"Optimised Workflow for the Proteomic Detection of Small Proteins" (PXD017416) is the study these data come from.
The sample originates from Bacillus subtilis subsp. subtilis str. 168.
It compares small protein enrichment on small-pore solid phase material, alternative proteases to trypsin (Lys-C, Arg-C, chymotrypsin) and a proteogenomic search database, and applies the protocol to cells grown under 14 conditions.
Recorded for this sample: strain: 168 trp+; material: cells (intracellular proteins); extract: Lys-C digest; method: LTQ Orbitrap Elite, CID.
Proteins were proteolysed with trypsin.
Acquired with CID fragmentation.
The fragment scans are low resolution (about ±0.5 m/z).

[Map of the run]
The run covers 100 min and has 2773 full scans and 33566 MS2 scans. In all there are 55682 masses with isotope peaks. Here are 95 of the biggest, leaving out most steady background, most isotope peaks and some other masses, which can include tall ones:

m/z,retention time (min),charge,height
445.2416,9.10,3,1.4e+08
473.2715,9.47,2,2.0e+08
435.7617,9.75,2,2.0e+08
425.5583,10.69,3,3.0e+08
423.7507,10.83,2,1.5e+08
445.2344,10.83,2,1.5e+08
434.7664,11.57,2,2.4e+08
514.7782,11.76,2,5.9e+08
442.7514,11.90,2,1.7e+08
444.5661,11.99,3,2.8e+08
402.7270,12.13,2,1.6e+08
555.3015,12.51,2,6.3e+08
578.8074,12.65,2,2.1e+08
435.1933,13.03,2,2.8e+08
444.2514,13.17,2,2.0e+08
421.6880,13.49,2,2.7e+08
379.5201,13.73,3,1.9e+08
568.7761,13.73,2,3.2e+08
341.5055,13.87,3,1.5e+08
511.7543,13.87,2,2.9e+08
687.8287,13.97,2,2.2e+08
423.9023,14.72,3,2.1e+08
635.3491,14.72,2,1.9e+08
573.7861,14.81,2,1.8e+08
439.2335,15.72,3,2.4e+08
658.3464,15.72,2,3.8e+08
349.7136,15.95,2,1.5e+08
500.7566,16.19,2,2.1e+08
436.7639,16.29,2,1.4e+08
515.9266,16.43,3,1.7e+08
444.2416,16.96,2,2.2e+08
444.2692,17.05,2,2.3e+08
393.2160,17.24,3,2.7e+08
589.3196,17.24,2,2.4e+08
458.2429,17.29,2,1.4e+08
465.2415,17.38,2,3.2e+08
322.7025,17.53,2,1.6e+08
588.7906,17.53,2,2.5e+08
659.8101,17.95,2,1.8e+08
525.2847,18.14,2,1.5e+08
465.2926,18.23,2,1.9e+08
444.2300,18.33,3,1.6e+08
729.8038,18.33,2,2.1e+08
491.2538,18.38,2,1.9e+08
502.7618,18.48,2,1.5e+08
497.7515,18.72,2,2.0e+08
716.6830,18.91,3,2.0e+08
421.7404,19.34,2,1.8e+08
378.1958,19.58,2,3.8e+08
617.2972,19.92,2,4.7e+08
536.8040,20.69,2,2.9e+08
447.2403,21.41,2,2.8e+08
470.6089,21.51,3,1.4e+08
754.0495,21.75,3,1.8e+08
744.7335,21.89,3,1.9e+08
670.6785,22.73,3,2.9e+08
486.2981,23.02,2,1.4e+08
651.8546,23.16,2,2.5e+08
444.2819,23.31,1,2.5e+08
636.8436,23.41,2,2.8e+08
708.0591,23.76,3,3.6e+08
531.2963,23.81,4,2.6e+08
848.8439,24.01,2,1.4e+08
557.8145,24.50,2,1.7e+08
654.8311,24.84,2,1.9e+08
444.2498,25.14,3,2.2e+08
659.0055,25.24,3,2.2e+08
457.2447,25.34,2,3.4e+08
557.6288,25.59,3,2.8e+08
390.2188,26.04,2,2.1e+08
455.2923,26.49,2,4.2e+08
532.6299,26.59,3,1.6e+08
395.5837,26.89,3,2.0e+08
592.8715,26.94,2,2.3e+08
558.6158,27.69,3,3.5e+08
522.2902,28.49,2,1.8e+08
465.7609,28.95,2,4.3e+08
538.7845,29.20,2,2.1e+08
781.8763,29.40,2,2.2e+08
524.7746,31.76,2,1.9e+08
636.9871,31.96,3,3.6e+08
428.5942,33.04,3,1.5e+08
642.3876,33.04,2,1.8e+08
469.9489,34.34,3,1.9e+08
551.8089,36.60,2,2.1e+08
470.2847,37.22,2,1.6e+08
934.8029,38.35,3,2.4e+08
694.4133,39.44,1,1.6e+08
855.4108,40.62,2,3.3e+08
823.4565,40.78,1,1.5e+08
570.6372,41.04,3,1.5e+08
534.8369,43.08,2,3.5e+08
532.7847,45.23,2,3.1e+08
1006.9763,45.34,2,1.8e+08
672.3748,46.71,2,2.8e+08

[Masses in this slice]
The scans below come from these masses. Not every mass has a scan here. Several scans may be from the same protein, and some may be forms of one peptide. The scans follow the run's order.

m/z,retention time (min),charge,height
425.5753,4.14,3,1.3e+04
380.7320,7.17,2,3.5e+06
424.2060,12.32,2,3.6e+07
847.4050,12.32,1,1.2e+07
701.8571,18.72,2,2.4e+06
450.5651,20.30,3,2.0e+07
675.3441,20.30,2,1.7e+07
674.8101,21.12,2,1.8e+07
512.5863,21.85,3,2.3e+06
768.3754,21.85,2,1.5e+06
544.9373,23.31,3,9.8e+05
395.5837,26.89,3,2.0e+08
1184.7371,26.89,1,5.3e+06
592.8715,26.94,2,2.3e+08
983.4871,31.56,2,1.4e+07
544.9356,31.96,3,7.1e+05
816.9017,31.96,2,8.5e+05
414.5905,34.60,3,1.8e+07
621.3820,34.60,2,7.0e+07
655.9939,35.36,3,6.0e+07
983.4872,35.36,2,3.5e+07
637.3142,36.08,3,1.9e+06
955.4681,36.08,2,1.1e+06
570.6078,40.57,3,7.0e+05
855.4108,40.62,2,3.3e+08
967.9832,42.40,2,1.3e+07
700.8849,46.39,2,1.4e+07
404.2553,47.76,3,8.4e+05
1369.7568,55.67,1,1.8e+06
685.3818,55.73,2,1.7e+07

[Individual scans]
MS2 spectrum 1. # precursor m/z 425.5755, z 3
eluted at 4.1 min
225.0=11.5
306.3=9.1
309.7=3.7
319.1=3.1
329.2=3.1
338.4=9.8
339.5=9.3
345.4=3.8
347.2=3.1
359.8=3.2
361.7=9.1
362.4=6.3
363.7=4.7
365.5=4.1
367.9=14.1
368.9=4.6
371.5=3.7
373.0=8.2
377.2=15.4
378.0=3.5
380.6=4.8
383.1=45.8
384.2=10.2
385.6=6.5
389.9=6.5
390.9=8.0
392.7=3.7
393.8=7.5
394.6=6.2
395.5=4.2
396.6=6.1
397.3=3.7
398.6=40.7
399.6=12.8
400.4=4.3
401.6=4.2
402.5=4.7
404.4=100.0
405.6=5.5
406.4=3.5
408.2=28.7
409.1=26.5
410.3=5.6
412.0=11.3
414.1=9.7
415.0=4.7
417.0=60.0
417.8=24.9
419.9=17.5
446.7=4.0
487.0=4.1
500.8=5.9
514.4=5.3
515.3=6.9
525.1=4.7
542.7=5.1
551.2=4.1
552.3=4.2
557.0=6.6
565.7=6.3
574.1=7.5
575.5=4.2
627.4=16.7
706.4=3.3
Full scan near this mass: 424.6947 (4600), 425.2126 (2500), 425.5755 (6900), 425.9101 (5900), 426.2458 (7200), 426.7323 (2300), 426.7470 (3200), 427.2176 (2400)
Assignments: no ion series assigned
Hits: not identified

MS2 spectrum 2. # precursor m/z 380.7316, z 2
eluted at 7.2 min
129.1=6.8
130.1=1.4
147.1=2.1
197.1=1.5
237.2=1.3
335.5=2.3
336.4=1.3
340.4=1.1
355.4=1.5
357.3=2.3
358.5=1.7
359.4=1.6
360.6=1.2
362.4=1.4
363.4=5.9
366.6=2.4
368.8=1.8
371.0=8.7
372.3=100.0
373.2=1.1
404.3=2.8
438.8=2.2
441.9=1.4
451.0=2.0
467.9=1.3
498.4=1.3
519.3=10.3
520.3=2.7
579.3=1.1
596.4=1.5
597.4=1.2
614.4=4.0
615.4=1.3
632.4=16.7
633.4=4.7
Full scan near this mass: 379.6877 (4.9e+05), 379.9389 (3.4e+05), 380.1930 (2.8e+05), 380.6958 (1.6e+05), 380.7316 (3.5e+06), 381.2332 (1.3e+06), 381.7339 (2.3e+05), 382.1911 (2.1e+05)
Assignments: 129.1 -> y1-H2O, 147.1 -> y1, 357.3 -> b3, 404.3 -> y4, 519.3 -> y5, 520.3 -> y5 M+1, 632.4 -> y6, 633.4 -> y6 M+1
Hits:
#1 KIDGTVK, 0.98
From: Large ribosomal subunit protein bL27 (rpmA, P05657)

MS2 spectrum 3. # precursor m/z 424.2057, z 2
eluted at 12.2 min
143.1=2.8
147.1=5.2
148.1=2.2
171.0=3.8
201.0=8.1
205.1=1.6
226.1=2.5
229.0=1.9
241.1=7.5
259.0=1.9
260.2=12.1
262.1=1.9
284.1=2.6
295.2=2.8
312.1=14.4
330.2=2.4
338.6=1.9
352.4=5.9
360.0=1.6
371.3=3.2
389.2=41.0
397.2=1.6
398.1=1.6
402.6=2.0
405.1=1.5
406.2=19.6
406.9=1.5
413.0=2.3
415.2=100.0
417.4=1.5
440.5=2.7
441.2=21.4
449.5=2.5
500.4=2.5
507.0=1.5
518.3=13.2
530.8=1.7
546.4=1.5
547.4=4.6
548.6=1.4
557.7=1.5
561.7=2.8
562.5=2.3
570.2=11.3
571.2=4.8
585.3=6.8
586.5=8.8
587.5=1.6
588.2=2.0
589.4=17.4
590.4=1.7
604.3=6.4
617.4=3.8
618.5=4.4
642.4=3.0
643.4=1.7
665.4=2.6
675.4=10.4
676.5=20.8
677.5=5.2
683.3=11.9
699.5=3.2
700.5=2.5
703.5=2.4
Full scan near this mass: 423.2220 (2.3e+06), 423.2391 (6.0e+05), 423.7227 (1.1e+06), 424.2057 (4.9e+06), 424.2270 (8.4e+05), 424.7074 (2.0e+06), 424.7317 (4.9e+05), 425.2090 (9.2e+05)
Assignments: 147.1 -> y1, 241.1 -> b2-H2O, 260.2 -> y2, 295.2 -> y5^2, 312.1 -> b3-H2O, 330.2 -> b3, 371.3 -> y3-H2O, 389.2 -> y3, 415.2 -> precursor-H2O^2, 441.2 -> b4-H2O, 500.4 -> y4-H2O, 518.3 -> y4, 570.2 -> b5-H2O, 588.2 -> b5, 589.4 -> y5, 590.4 -> y5 M+1, 683.3 -> b6-H2O
Hits:
#1 EEAEELK, 0.99
From: Large ribosomal subunit protein bL12 (rplL, P02394)

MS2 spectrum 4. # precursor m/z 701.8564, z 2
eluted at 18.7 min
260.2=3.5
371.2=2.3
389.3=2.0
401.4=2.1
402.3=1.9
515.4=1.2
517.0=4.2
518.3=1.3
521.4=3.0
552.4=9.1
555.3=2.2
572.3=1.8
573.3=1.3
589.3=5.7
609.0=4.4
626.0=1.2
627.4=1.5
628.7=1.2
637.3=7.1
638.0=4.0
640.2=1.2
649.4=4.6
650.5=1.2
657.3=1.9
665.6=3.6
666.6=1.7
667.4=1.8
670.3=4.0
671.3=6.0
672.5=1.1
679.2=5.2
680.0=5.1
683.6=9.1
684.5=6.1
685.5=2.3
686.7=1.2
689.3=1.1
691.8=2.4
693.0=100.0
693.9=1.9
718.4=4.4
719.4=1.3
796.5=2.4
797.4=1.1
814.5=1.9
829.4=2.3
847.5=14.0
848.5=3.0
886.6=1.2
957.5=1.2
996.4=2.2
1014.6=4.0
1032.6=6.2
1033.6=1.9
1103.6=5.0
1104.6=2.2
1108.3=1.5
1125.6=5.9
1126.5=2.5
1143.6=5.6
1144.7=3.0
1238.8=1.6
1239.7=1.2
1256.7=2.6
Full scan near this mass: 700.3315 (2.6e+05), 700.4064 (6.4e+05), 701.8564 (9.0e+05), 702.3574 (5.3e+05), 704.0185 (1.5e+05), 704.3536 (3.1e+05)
Relative to scan 3, the neutral mass is about 555.30 Da heavier. Shared peaks include scan 3's y2, y3, y4 and y5. Moved by the same mass: that scan's b5 to 1143.6 (b10 here).
Assignments: 260.2 -> y2, 389.3 -> y3, 517.0 -> y8^2, 518.3 -> y4, 552.4 -> y9^2, 589.3 -> y5, 609.0 -> y10^2, 637.3 -> y11^2, 693.0 -> precursor-H2O^2, 718.4 -> y6, 719.4 -> y6 M+1, 796.5 -> b7-H2O, 829.4 -> y7-H2O, 847.5 -> y7, 848.5 -> y7 M+1, 996.4 -> b9-H2O, 1032.6 -> y8, 1033.6 -> y8 M+1, 1103.6 -> y9, 1104.6 -> y9 M+1, 1125.6 -> b10-H2O, 1143.6 -> b10, 1144.7 -> b10 M+1
Hits:
#1 EGIAK(+57.02)EEAEELK, 0.70
#2 EGIAKE(+57.02)EAEELK, 0.05
From: Large ribosomal subunit protein bL12 (rplL, P02394), if the peptide is right

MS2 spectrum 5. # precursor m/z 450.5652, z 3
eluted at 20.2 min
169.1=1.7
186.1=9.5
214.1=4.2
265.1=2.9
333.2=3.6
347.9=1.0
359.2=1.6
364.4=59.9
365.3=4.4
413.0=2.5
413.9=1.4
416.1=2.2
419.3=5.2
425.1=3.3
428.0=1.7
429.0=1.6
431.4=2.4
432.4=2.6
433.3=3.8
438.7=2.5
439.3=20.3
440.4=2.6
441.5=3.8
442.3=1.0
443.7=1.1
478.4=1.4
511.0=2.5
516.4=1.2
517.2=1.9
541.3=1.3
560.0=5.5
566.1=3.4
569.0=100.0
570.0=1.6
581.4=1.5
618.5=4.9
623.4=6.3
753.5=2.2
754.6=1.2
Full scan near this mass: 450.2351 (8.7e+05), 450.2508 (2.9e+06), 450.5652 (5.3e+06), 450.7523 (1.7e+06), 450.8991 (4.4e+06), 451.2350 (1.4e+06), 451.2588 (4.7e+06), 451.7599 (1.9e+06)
Assignments: 186.1 -> a2, 569.0 -> y11^2, 618.5 -> y12^2
Hits:
#1 NVGRGGDDTLFAK, 0.99
From: Large ribosomal subunit protein bL27 (rpmA, P05657)

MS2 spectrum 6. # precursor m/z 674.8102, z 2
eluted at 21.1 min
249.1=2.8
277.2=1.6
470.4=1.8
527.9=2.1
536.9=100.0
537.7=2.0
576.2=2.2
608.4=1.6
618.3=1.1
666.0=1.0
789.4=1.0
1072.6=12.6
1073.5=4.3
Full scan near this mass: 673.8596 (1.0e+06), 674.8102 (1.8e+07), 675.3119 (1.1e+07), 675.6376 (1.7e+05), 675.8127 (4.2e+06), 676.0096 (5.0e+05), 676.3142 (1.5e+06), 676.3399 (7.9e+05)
Assignments: 277.2 -> b2, 527.9 -> y11-H2O^2, 536.9 -> y11^2, 576.2 -> y6, 789.4 -> y8, 1072.6 -> y11, 1073.5 -> y11 M+1
Hits:
#1 IYPGENVGRGGDD, 0.99
From: Large ribosomal subunit protein bL27 (rpmA, P05657)

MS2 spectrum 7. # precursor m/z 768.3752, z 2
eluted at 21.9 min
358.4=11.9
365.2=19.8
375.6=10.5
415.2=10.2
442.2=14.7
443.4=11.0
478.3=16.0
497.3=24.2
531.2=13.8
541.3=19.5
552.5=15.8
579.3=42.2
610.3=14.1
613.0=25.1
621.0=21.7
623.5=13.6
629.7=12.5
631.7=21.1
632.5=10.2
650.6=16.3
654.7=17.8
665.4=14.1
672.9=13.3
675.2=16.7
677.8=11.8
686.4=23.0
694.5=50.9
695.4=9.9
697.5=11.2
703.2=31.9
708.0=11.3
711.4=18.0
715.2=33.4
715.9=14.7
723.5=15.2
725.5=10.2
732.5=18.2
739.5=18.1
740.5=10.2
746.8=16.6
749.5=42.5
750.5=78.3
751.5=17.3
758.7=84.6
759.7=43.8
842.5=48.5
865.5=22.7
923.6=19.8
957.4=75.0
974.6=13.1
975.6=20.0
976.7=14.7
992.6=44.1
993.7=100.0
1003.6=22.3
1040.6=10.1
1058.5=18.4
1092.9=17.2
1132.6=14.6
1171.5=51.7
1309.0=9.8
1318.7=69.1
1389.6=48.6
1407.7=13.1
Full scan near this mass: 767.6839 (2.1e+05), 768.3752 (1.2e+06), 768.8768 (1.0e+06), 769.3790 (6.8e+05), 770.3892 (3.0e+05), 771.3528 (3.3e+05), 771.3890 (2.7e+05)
Assignments: 365.2 -> y3, 478.3 -> y4, 579.3 -> y5, 694.5 -> y6, 695.4 -> y6 M+1, 842.5 -> b9, 923.6 -> y9, 957.4 -> b10, 1040.6 -> b11-H2O, 1058.5 -> b11, 1171.5 -> b12, 1318.7 -> b13, 1389.6 -> b14
Hits:
#1 GENVGRGGDDTLFAK, 0.99
From: Large ribosomal subunit protein bL27 (rpmA, P05657)

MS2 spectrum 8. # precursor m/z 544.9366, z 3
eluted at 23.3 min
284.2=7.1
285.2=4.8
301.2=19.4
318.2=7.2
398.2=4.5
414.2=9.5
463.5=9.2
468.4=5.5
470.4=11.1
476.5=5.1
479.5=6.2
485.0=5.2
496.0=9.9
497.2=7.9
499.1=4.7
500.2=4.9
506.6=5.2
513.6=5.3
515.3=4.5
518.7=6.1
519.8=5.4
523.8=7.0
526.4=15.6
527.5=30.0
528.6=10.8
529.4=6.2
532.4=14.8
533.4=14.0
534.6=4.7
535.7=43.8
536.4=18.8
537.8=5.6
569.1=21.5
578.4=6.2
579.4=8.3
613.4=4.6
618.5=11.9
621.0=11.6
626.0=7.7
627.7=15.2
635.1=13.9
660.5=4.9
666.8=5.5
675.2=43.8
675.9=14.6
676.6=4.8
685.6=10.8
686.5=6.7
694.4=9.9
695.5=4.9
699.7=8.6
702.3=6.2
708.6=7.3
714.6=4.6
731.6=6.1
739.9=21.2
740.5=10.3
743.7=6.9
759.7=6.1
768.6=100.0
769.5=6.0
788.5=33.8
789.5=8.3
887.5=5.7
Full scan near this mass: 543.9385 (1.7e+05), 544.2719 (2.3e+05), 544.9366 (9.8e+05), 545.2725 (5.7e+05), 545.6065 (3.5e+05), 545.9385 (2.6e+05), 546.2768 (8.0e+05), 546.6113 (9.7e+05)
Assignments: 284.2 -> b3, 398.2 -> b4, 470.4 -> b10^2, 527.5 -> b11^2, 536.4 -> b6-H2O, 569.1 -> y11^2, 578.4 -> b12^2, 579.4 -> y5, 618.5 -> y12^2, 635.1 -> b13^2, 675.2 -> y13^2, 694.4 -> y6, 695.5 -> y6 M+1, 739.9 -> y14^2, 768.6 -> y15^2
Hits:
#1 PGENVGRGGDDTLFAK, 0.99
From: Large ribosomal subunit protein bL27 (rpmA, P05657)

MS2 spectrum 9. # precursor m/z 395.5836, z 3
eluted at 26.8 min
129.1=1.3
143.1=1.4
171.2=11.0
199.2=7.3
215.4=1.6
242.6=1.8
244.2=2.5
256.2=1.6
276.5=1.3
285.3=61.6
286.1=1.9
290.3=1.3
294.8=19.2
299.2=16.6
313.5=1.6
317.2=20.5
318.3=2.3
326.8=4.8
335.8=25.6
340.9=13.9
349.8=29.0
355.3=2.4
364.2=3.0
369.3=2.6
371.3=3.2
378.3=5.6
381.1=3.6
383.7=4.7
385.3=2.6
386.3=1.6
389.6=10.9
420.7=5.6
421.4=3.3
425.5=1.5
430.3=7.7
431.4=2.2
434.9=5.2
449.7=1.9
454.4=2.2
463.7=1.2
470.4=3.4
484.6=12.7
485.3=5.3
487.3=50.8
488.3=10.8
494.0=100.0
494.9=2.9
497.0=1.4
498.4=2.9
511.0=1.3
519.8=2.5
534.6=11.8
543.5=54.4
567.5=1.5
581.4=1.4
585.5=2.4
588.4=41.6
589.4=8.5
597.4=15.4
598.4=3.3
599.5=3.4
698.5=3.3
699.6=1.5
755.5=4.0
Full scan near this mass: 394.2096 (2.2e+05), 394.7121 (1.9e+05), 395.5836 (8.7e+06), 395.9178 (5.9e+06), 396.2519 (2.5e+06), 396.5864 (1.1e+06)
Assignments: 171.2 -> a2, 199.2 -> b2, 244.2 -> y5^2, 294.8 -> y6^2, 299.2 -> b5^2 or y3-H2O, 317.2 -> y3, 340.9 -> b6-H2O^2, 349.8 -> b6^2, 355.3 -> b3, 378.3 -> b7^2, 389.6 -> precursor-H2O^3, 430.3 -> y4, 431.4 -> y4 M+1, 434.9 -> b8^2, 487.3 -> y5, 488.3 -> y5 M+1, 494.0 -> y9^2, 519.8 -> b10^2, 534.6 -> y10-H2O^2, 543.5 -> y10^2, 588.4 -> y6, 589.4 -> y6 M+1, 597.4 -> b5, 598.4 -> b5 M+1, 698.5 -> b6, 699.6 -> b6 M+1, 755.5 -> b7
Hits:
#1 VVREITGLGLK, 0.99
From: Large ribosomal subunit protein bL12 (rplL, P02394)

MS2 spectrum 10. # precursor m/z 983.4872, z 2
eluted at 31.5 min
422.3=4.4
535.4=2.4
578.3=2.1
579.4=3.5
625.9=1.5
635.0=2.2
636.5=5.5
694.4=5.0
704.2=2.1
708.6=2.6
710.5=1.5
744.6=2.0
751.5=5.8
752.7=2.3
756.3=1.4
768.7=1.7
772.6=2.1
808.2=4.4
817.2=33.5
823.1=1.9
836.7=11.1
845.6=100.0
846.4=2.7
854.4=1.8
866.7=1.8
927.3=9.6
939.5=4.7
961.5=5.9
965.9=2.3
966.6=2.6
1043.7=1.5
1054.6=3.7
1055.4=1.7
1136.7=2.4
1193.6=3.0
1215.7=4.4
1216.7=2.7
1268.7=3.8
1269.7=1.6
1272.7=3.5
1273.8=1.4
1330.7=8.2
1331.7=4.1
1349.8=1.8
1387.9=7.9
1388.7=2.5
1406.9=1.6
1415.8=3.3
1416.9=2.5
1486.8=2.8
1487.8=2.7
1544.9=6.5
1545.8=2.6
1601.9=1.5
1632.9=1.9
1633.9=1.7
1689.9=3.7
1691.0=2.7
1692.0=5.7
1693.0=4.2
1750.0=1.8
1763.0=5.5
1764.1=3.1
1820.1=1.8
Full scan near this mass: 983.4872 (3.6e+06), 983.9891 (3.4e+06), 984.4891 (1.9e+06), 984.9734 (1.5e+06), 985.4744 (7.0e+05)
Assignments: no ion series assigned
Hits: none found

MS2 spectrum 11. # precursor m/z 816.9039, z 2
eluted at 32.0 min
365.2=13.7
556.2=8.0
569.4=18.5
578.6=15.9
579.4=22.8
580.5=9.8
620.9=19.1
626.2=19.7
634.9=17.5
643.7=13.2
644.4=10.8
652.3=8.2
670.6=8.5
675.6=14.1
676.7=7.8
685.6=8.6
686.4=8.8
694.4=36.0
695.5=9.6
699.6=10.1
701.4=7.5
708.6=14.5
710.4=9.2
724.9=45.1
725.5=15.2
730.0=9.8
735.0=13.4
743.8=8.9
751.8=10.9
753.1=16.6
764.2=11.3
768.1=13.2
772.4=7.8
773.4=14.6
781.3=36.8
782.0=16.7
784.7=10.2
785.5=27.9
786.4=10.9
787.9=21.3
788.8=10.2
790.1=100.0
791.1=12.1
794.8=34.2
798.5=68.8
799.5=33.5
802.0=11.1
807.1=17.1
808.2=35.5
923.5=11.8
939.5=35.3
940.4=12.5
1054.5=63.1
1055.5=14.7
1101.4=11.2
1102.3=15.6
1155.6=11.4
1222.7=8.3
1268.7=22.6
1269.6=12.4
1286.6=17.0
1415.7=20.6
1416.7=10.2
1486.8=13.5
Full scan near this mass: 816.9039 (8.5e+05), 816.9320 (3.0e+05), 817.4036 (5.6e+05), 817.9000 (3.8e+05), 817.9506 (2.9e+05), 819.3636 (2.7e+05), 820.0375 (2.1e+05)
The same neutral mass as scan 8, at another charge, but 9 min later. Recurring here: scan 8's y5, y6 and y13^2.
Assignments: 365.2 -> y3, 579.4 -> y5, 580.5 -> y5 M+1, 675.6 -> y13^2, 694.4 -> y6, 695.5 -> y6 M+1, 710.4 -> b7, 808.2 -> precursor-H2O^2, 923.5 -> y9, 939.5 -> b10, 940.4 -> b10 M+1, 1054.5 -> b11, 1055.5 -> b11 M+1, 1155.6 -> b12, 1268.7 -> b13, 1269.6 -> b13 M+1, 1415.7 -> b14, 1416.7 -> b14 M+1, 1486.8 -> b15
Hits:
#1 PGENVGRGGDDTLFAK, 0.99
From: Large ribosomal subunit protein bL27 (rpmA, P05657)

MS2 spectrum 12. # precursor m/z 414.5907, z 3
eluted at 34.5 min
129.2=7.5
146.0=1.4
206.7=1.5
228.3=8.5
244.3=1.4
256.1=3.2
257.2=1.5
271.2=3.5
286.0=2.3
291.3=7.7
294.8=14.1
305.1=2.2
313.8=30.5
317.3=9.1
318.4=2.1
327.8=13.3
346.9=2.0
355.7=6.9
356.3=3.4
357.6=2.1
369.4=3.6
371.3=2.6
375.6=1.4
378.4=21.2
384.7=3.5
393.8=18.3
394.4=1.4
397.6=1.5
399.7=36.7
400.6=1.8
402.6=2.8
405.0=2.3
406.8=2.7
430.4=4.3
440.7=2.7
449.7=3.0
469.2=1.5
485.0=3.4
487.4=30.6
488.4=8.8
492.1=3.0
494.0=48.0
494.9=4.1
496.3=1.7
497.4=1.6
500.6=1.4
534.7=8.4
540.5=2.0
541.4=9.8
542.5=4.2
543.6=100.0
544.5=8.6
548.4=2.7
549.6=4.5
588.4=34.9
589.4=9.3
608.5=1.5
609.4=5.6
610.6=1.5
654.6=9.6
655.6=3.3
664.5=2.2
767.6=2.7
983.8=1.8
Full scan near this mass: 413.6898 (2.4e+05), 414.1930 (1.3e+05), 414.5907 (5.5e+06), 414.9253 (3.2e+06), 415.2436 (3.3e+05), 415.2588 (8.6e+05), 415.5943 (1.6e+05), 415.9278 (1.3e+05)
Relative to scan 9, the neutral mass is about 57.02 Da heavier. Shared peaks include that scan's y3, y4, y5, y6, y6^2, y9^2 and y10^2. Moved by the same mass, divided by the ion's charge: that scan's b2 to 256.1, b5 to 654.6, b6^2 to 378.4, b10^2 to 548.4.
Assignments: 228.3 -> a2, 256.1 -> b2, 271.2 -> b4^2, 294.8 -> y6^2, 317.3 -> y3, 327.8 -> b5^2, 369.4 -> b6-H2O^2, 378.4 -> b6^2, 430.4 -> y4, 485.0 -> y9-H2O^2, 487.4 -> y5, 488.4 -> y5 M+1, 494.0 -> y9^2, 534.7 -> y10-H2O^2 or y10-NH3^2, 541.4 -> b4, 542.5 -> b4 M+1, 543.6 -> y10^2, 548.4 -> b10^2, 588.4 -> y6, 589.4 -> y6 M+1, 654.6 -> b5, 655.6 -> b5 M+1
Hits:
#1 (+57.02)-VVREITGLGLK, 0.85
From: Large ribosomal subunit protein bL12 (rplL, P02394)

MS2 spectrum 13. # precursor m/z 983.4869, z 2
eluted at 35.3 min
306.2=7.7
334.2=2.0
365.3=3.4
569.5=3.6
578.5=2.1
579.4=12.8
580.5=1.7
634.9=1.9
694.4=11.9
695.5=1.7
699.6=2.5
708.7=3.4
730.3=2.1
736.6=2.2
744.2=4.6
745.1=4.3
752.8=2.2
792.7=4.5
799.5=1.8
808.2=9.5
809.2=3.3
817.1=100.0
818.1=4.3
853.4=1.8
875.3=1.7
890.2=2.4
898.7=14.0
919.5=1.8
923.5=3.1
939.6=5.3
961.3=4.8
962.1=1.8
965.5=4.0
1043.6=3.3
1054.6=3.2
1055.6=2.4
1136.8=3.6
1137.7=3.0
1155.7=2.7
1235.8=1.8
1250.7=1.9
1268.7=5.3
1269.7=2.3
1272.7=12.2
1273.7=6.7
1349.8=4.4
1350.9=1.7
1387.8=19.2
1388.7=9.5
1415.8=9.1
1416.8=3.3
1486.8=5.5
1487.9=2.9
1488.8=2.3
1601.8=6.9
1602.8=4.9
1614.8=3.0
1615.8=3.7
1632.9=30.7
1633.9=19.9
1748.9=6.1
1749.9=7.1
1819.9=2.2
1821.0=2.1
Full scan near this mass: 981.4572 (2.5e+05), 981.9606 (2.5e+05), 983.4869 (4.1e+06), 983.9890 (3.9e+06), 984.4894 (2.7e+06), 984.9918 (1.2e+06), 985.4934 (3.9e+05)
Against scan 11, this peptide measures about 333.17 Da heavier. Shared peaks include that scan's y3, y5, y6 and y9. Moved by the same mass: scan 11's b7 to 1043.6 (b9 here), b10 to 1272.7 (b12 here), b11 to 1387.8 (b13 here), b12 to 1488.8 (b14 here), b13 to 1601.8 (b15 here).
Assignments: 306.2 -> a2, 334.2 -> b2, 365.3 -> y3, 579.4 -> y5, 580.5 -> y5 M+1, 694.4 -> y6, 695.5 -> y6 M+1, 808.2 -> y16-H2O^2, 817.1 -> y16^2, 898.7 -> y17^2, 923.5 -> y9, 1043.6 -> b9, 1272.7 -> b12, 1273.7 -> b12 M+1, 1349.8 -> y13, 1350.9 -> y13 M+1, 1387.8 -> b13, 1388.7 -> b13 M+1, 1488.8 -> b14, 1601.8 -> b15, 1602.8 -> b15 M+1, 1614.8 -> y16-H2O, 1615.8 -> y16-NH3, 1632.9 -> y16, 1633.9 -> y16 M+1, 1748.9 -> b16, 1749.9 -> b16 M+1, 1819.9 -> b17, 1821.0 -> b17 M+1
Hits:
#1 (+57.02)-IYPGENVGRGGDDTLFAK, 0.85
From: Large ribosomal subunit protein bL27 (rpmA, P05657)

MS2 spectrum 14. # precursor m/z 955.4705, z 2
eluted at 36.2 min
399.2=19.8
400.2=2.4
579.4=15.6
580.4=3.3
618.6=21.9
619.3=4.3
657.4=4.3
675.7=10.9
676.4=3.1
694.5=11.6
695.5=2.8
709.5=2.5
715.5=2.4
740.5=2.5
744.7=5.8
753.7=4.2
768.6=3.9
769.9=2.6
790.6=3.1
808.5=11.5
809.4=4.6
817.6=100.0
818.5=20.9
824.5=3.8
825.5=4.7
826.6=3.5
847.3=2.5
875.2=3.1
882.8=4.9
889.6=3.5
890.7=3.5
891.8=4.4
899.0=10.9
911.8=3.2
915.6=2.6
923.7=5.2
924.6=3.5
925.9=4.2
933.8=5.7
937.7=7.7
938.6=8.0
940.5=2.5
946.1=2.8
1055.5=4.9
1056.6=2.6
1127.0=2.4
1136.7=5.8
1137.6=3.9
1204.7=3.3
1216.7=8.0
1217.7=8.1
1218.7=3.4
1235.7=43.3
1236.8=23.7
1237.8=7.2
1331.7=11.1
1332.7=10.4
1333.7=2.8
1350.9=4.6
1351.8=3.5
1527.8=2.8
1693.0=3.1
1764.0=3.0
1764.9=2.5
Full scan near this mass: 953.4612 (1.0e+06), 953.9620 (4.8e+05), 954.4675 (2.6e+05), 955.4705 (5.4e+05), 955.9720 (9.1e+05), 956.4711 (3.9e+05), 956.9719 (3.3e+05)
Compared with scan 13, this peptide measures about 56.03 Da lighter. Recurring here: scan 13's y5, y6, y16^2 and y17^2. Moved by the same mass: that scan's b12 to 1216.7, b13 to 1331.7, b16 to 1693.0, b17 to 1764.0.
Assignments: 579.4 -> y5, 580.4 -> y5 M+1, 618.6 -> y12^2, 657.4 -> b6-H2O, 694.5 -> y6, 695.5 -> y6 M+1, 740.5 -> y14^2, 808.5 -> y16-H2O^2, 817.6 -> y16^2, 899.0 -> y17^2, 1136.7 -> y11, 1137.6 -> y11 M+1, 1216.7 -> b12, 1217.7 -> y12-H2O, 1235.7 -> y12, 1236.8 -> y12 M+1, 1331.7 -> b13, 1350.9 -> y13, 1351.8 -> y13 M+1, 1527.8 -> b15-H2O, 1693.0 -> b16, 1764.0 -> b17, 1764.9 -> b17 M+1
Hits:
#1 IYPGEN(+0.98)VGRGGDDTLFAK, 0.98
From: Large ribosomal subunit protein bL27 (rpmA, P05657)

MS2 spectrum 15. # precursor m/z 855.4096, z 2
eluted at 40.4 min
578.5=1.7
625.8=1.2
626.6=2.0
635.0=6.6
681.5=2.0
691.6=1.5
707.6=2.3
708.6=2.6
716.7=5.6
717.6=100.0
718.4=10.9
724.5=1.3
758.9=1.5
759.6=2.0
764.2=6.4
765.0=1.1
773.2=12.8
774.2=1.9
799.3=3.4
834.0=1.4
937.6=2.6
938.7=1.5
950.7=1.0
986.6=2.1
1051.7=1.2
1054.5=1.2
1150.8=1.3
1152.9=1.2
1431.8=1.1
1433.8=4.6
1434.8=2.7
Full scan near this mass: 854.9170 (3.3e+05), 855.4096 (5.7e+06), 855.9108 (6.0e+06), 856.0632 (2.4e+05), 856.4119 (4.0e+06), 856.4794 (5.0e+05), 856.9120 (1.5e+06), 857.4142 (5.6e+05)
Relative to scan 6, the neutral mass is about 361.20 Da heavier. Moved by the same mass, divided by the ion's charge: that scan's y6 to 937.6 (y9 here), y11 to 1433.8 (y14 here), y11^2 to 717.6 (y14^2 here).
Assignments: 708.6 -> y14-H2O^2, 716.7 -> b14^2, 717.6 -> y14^2, 724.5 -> y7, 773.2 -> b15^2, 799.3 -> y15^2, 937.6 -> y9, 938.7 -> y9 M+1, 986.6 -> b9, 1431.8 -> b14, 1433.8 -> y14, 1434.8 -> y14 M+1
Hits:
#1 IYPGENVGRGGDDTLF, 0.90
From: Large ribosomal subunit protein bL27 (rpmA, P05657)

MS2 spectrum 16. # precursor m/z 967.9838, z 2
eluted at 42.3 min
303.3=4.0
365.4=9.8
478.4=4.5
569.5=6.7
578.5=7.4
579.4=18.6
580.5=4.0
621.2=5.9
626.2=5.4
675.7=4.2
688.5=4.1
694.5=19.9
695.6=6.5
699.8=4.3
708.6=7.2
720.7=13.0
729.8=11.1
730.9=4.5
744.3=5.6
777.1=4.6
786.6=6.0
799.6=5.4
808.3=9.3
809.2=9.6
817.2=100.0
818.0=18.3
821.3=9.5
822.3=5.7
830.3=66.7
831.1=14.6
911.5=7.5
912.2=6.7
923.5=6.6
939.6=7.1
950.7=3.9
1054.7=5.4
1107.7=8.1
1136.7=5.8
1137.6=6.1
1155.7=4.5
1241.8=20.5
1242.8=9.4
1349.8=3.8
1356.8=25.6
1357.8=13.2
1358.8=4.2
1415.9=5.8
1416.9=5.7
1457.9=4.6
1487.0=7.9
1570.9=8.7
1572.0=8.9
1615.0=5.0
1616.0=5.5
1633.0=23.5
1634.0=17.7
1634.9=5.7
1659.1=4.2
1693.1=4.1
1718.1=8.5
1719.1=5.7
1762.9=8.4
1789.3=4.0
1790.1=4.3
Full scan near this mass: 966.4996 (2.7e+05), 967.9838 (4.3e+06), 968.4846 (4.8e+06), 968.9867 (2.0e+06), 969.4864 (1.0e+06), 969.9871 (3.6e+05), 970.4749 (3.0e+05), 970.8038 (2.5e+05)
Compared with scan 13, the neutral mass is about 31.01 Da lighter. Recurring here: scan 13's y3, y5, y6, y9, y13, y16 and y16^2. Shifted by that mass: scan 13's b2 to 303.3, b12 to 1241.8, b13 to 1356.8, b14 to 1457.9, b15 to 1570.9.
Assignments: 303.3 -> b2, 365.4 -> y3, 478.4 -> y4, 579.4 -> y5, 580.5 -> y5 M+1, 675.7 -> y13^2, 694.5 -> y6, 695.6 -> y6 M+1, 720.7 -> b14-H2O^2, 729.8 -> b14^2, 799.6 -> b7, 808.3 -> y16-H2O^2, 817.2 -> y16^2, 923.5 -> y9, 1136.7 -> y11, 1241.8 -> b12, 1242.8 -> b12 M+1, 1349.8 -> y13, 1356.8 -> b13, 1357.8 -> b13 M+1, 1457.9 -> b14, 1570.9 -> b15, 1572.0 -> b15 M+1, 1615.0 -> y16-H2O, 1616.0 -> y16-NH3, 1633.0 -> y16, 1634.0 -> y16 M+1, 1718.1 -> b16, 1719.1 -> b16 M+1
Hits:
#1 (+26.02)-IYPGENVGRGGDDTLFAK, 0.60
From: Large ribosomal subunit protein bL27 (rpmA, P05657), if the peptide is right

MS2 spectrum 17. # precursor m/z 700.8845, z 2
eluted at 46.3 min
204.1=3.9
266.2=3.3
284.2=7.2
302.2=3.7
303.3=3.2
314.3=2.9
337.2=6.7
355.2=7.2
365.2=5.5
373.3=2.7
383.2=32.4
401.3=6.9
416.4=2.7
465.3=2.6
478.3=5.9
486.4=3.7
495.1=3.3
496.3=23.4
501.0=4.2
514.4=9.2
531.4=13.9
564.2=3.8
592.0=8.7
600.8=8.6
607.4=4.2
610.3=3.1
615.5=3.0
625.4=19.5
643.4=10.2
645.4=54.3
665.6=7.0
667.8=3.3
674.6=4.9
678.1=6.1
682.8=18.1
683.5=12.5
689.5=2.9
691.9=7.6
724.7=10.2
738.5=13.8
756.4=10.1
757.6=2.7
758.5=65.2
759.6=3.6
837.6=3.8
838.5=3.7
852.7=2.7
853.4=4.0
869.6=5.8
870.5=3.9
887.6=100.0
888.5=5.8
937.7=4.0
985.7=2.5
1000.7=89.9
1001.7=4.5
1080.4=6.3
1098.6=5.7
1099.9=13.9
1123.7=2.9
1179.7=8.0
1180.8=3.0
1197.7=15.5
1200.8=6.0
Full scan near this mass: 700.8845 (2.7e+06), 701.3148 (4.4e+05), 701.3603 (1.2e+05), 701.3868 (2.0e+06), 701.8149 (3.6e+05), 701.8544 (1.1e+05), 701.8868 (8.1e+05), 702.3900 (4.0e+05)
Assignments: no ion series assigned
Hits: no reliable match

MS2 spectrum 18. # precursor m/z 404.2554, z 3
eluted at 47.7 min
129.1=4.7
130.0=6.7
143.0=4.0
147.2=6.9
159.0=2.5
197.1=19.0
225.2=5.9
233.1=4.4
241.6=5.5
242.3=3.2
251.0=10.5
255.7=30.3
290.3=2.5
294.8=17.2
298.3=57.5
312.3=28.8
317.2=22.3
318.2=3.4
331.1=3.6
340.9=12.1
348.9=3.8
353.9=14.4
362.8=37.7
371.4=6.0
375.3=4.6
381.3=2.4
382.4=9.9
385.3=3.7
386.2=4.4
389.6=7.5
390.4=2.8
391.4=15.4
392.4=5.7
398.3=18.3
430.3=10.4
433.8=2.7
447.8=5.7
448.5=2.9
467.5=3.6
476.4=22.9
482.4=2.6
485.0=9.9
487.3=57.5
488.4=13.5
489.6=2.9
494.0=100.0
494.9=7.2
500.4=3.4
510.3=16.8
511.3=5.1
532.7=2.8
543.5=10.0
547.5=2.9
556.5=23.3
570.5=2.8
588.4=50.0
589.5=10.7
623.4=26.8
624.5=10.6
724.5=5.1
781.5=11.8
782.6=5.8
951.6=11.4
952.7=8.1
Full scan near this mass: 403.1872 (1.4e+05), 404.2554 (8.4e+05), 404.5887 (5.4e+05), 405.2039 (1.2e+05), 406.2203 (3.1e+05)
Compared with scan 9, this peptide measures about 26.02 Da heavier. Shared peaks include that scan's y3, y4, y5, y6, y6^2, y9^2 and y10^2. Shifted by that mass: that scan's b2 to 225.2, b3 to 381.3, b5 to 623.4, b6 to 724.5, b7 to 781.5.
Assignments: 129.1 -> y1-H2O, 147.2 -> y1, 197.1 -> a2, 225.2 -> b2, 242.3 -> y2-H2O, 255.7 -> b4^2, 294.8 -> y6^2, 312.3 -> b5^2, 317.2 -> y3, 353.9 -> b6-H2O^2, 362.8 -> b6^2 or y10^3, 381.3 -> b3, 382.4 -> b7-H2O^2, 391.4 -> b7^2, 398.3 -> precursor-H2O^3, 430.3 -> y4, 447.8 -> b8^2, 476.4 -> b9^2, 485.0 -> y9-H2O^2, 487.3 -> y5, 488.4 -> y5 M+1, 494.0 -> y9^2, 510.3 -> b4, 511.3 -> b4 M+1, 543.5 -> y10^2, 588.4 -> y6, 589.5 -> y6 M+1, 623.4 -> b5, 624.5 -> b5 M+1, 724.5 -> b6, 781.5 -> b7, 782.6 -> b7 M+1, 951.6 -> b9, 952.7 -> b9 M+1
Hits:
#1 (+26.02)-VVREITGLGLK, 0.80
From: Large ribosomal subunit protein bL12 (rplL, P02394), if the peptide is right

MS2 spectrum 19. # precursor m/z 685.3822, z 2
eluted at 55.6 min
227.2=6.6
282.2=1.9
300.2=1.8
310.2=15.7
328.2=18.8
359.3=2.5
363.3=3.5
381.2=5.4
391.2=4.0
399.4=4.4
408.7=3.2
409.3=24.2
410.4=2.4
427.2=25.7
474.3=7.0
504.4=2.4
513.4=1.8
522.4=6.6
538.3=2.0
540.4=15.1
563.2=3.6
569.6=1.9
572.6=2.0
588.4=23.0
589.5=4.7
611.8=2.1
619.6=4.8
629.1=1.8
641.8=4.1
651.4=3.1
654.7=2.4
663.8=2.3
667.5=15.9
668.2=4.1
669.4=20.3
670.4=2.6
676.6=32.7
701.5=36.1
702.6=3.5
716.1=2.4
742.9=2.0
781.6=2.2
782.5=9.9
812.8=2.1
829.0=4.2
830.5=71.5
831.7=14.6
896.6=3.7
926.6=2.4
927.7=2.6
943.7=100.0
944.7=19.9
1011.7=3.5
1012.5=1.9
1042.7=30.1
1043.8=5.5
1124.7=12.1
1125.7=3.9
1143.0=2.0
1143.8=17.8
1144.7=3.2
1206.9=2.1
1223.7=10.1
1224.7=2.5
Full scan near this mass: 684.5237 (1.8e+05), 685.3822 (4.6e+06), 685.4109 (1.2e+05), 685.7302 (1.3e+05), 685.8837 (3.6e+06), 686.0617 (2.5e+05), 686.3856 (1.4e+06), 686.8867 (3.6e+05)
Assignments: 227.2 -> b2, 300.2 -> a3, 310.2 -> b3-H2O, 328.2 -> b3, 359.3 -> y3, 399.4 -> a4, 409.3 -> b4-H2O, 410.4 -> b4-H2O M+1, 427.2 -> b4, 474.3 -> y4, 522.4 -> b5-H2O, 540.4 -> b5, 572.6 -> y10^2, 588.4 -> y5, 589.5 -> y5 M+1, 651.4 -> b6-H2O, 669.4 -> b6, 670.4 -> b6 M+1, 676.6 -> precursor-H2O^2, 701.5 -> y6, 702.6 -> y6 M+1, 782.5 -> b7, 830.5 -> y7, 831.7 -> y7 M+1, 896.6 -> b8, 926.6 -> y8-NH3, 943.7 -> y8, 944.7 -> y8 M+1, 1011.7 -> b9, 1012.5 -> b9 M+1, 1042.7 -> y9, 1043.8 -> y9 M+1, 1124.7 -> b10, 1143.8 -> y10, 1144.7 -> y10 M+1, 1223.7 -> b11, 1224.7 -> b11 M+1
Hits:
#1 (+26.02)-EATVLELNDLVK, 0.90
From: Large ribosomal subunit protein bL12 (rplL, P02394)

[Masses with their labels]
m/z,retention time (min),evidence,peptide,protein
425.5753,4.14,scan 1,unlabelled,-
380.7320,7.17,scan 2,KIDGTVK,rpmA
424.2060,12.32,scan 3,EEAEELK,rplL
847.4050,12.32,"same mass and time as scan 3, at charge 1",EEAEELK,rplL
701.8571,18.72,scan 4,EGIAK(+57.02)EEAEELK (uncertain),"rplL, if the peptide is right"
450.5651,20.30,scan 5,NVGRGGDDTLFAK,rpmA
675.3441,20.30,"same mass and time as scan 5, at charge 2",NVGRGGDDTLFAK,rpmA
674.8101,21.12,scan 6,IYPGENVGRGGDD,rpmA
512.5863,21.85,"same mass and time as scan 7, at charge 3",GENVGRGGDDTLFAK,rpmA
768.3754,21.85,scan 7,GENVGRGGDDTLFAK,rpmA
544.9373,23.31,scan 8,PGENVGRGGDDTLFAK,rpmA
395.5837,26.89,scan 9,VVREITGLGLK,rplL
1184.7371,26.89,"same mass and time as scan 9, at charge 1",VVREITGLGLK,rplL
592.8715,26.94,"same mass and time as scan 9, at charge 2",VVREITGLGLK,rplL
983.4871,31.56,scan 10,unlabelled,-
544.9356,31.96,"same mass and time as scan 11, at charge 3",PGENVGRGGDDTLFAK,rpmA
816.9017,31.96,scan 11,PGENVGRGGDDTLFAK,rpmA
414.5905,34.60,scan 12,(+57.02)-VVREITGLGLK,rplL
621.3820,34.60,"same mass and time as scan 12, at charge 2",(+57.02)-VVREITGLGLK,rplL
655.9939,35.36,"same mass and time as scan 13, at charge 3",(+57.02)-IYPGENVGRGGDDTLFAK,rpmA
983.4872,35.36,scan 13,(+57.02)-IYPGENVGRGGDDTLFAK,rpmA
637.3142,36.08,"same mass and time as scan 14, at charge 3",IYPGEN(+0.98)VGRGGDDTLFAK,rpmA
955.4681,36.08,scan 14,IYPGEN(+0.98)VGRGGDDTLFAK,rpmA
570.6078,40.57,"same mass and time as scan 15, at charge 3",IYPGENVGRGGDDTLF,rpmA
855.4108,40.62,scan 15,IYPGENVGRGGDDTLF,rpmA
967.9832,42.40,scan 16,(+26.02)-IYPGENVGRGGDDTLFAK (uncertain),"rpmA, if the peptide is right"
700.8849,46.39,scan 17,unlabelled,-
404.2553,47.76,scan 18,(+26.02)-VVREITGLGLK (uncertain),"rplL, if the peptide is right"
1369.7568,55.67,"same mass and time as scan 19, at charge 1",(+26.02)-EATVLELNDLVK,rplL
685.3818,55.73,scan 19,(+26.02)-EATVLELNDLVK,rplL

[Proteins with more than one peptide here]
- Scans 2, 5, 6, 7, 8, 11, 13, 14 and 15: 7 peptides of Large ribosomal subunit protein bL27 (rpmA, P05657). These scans cover residues 53-76 of its 94 residues. Scan 16 may belong here too.
- Scans 3, 9, 12 and 19: 3 peptides of Large ribosomal subunit protein bL12 (rplL, P02394). These scans cover residues 14-25, 74-84 and 104-110 of its 123 residues. Scans 4 and 18 may belong here too.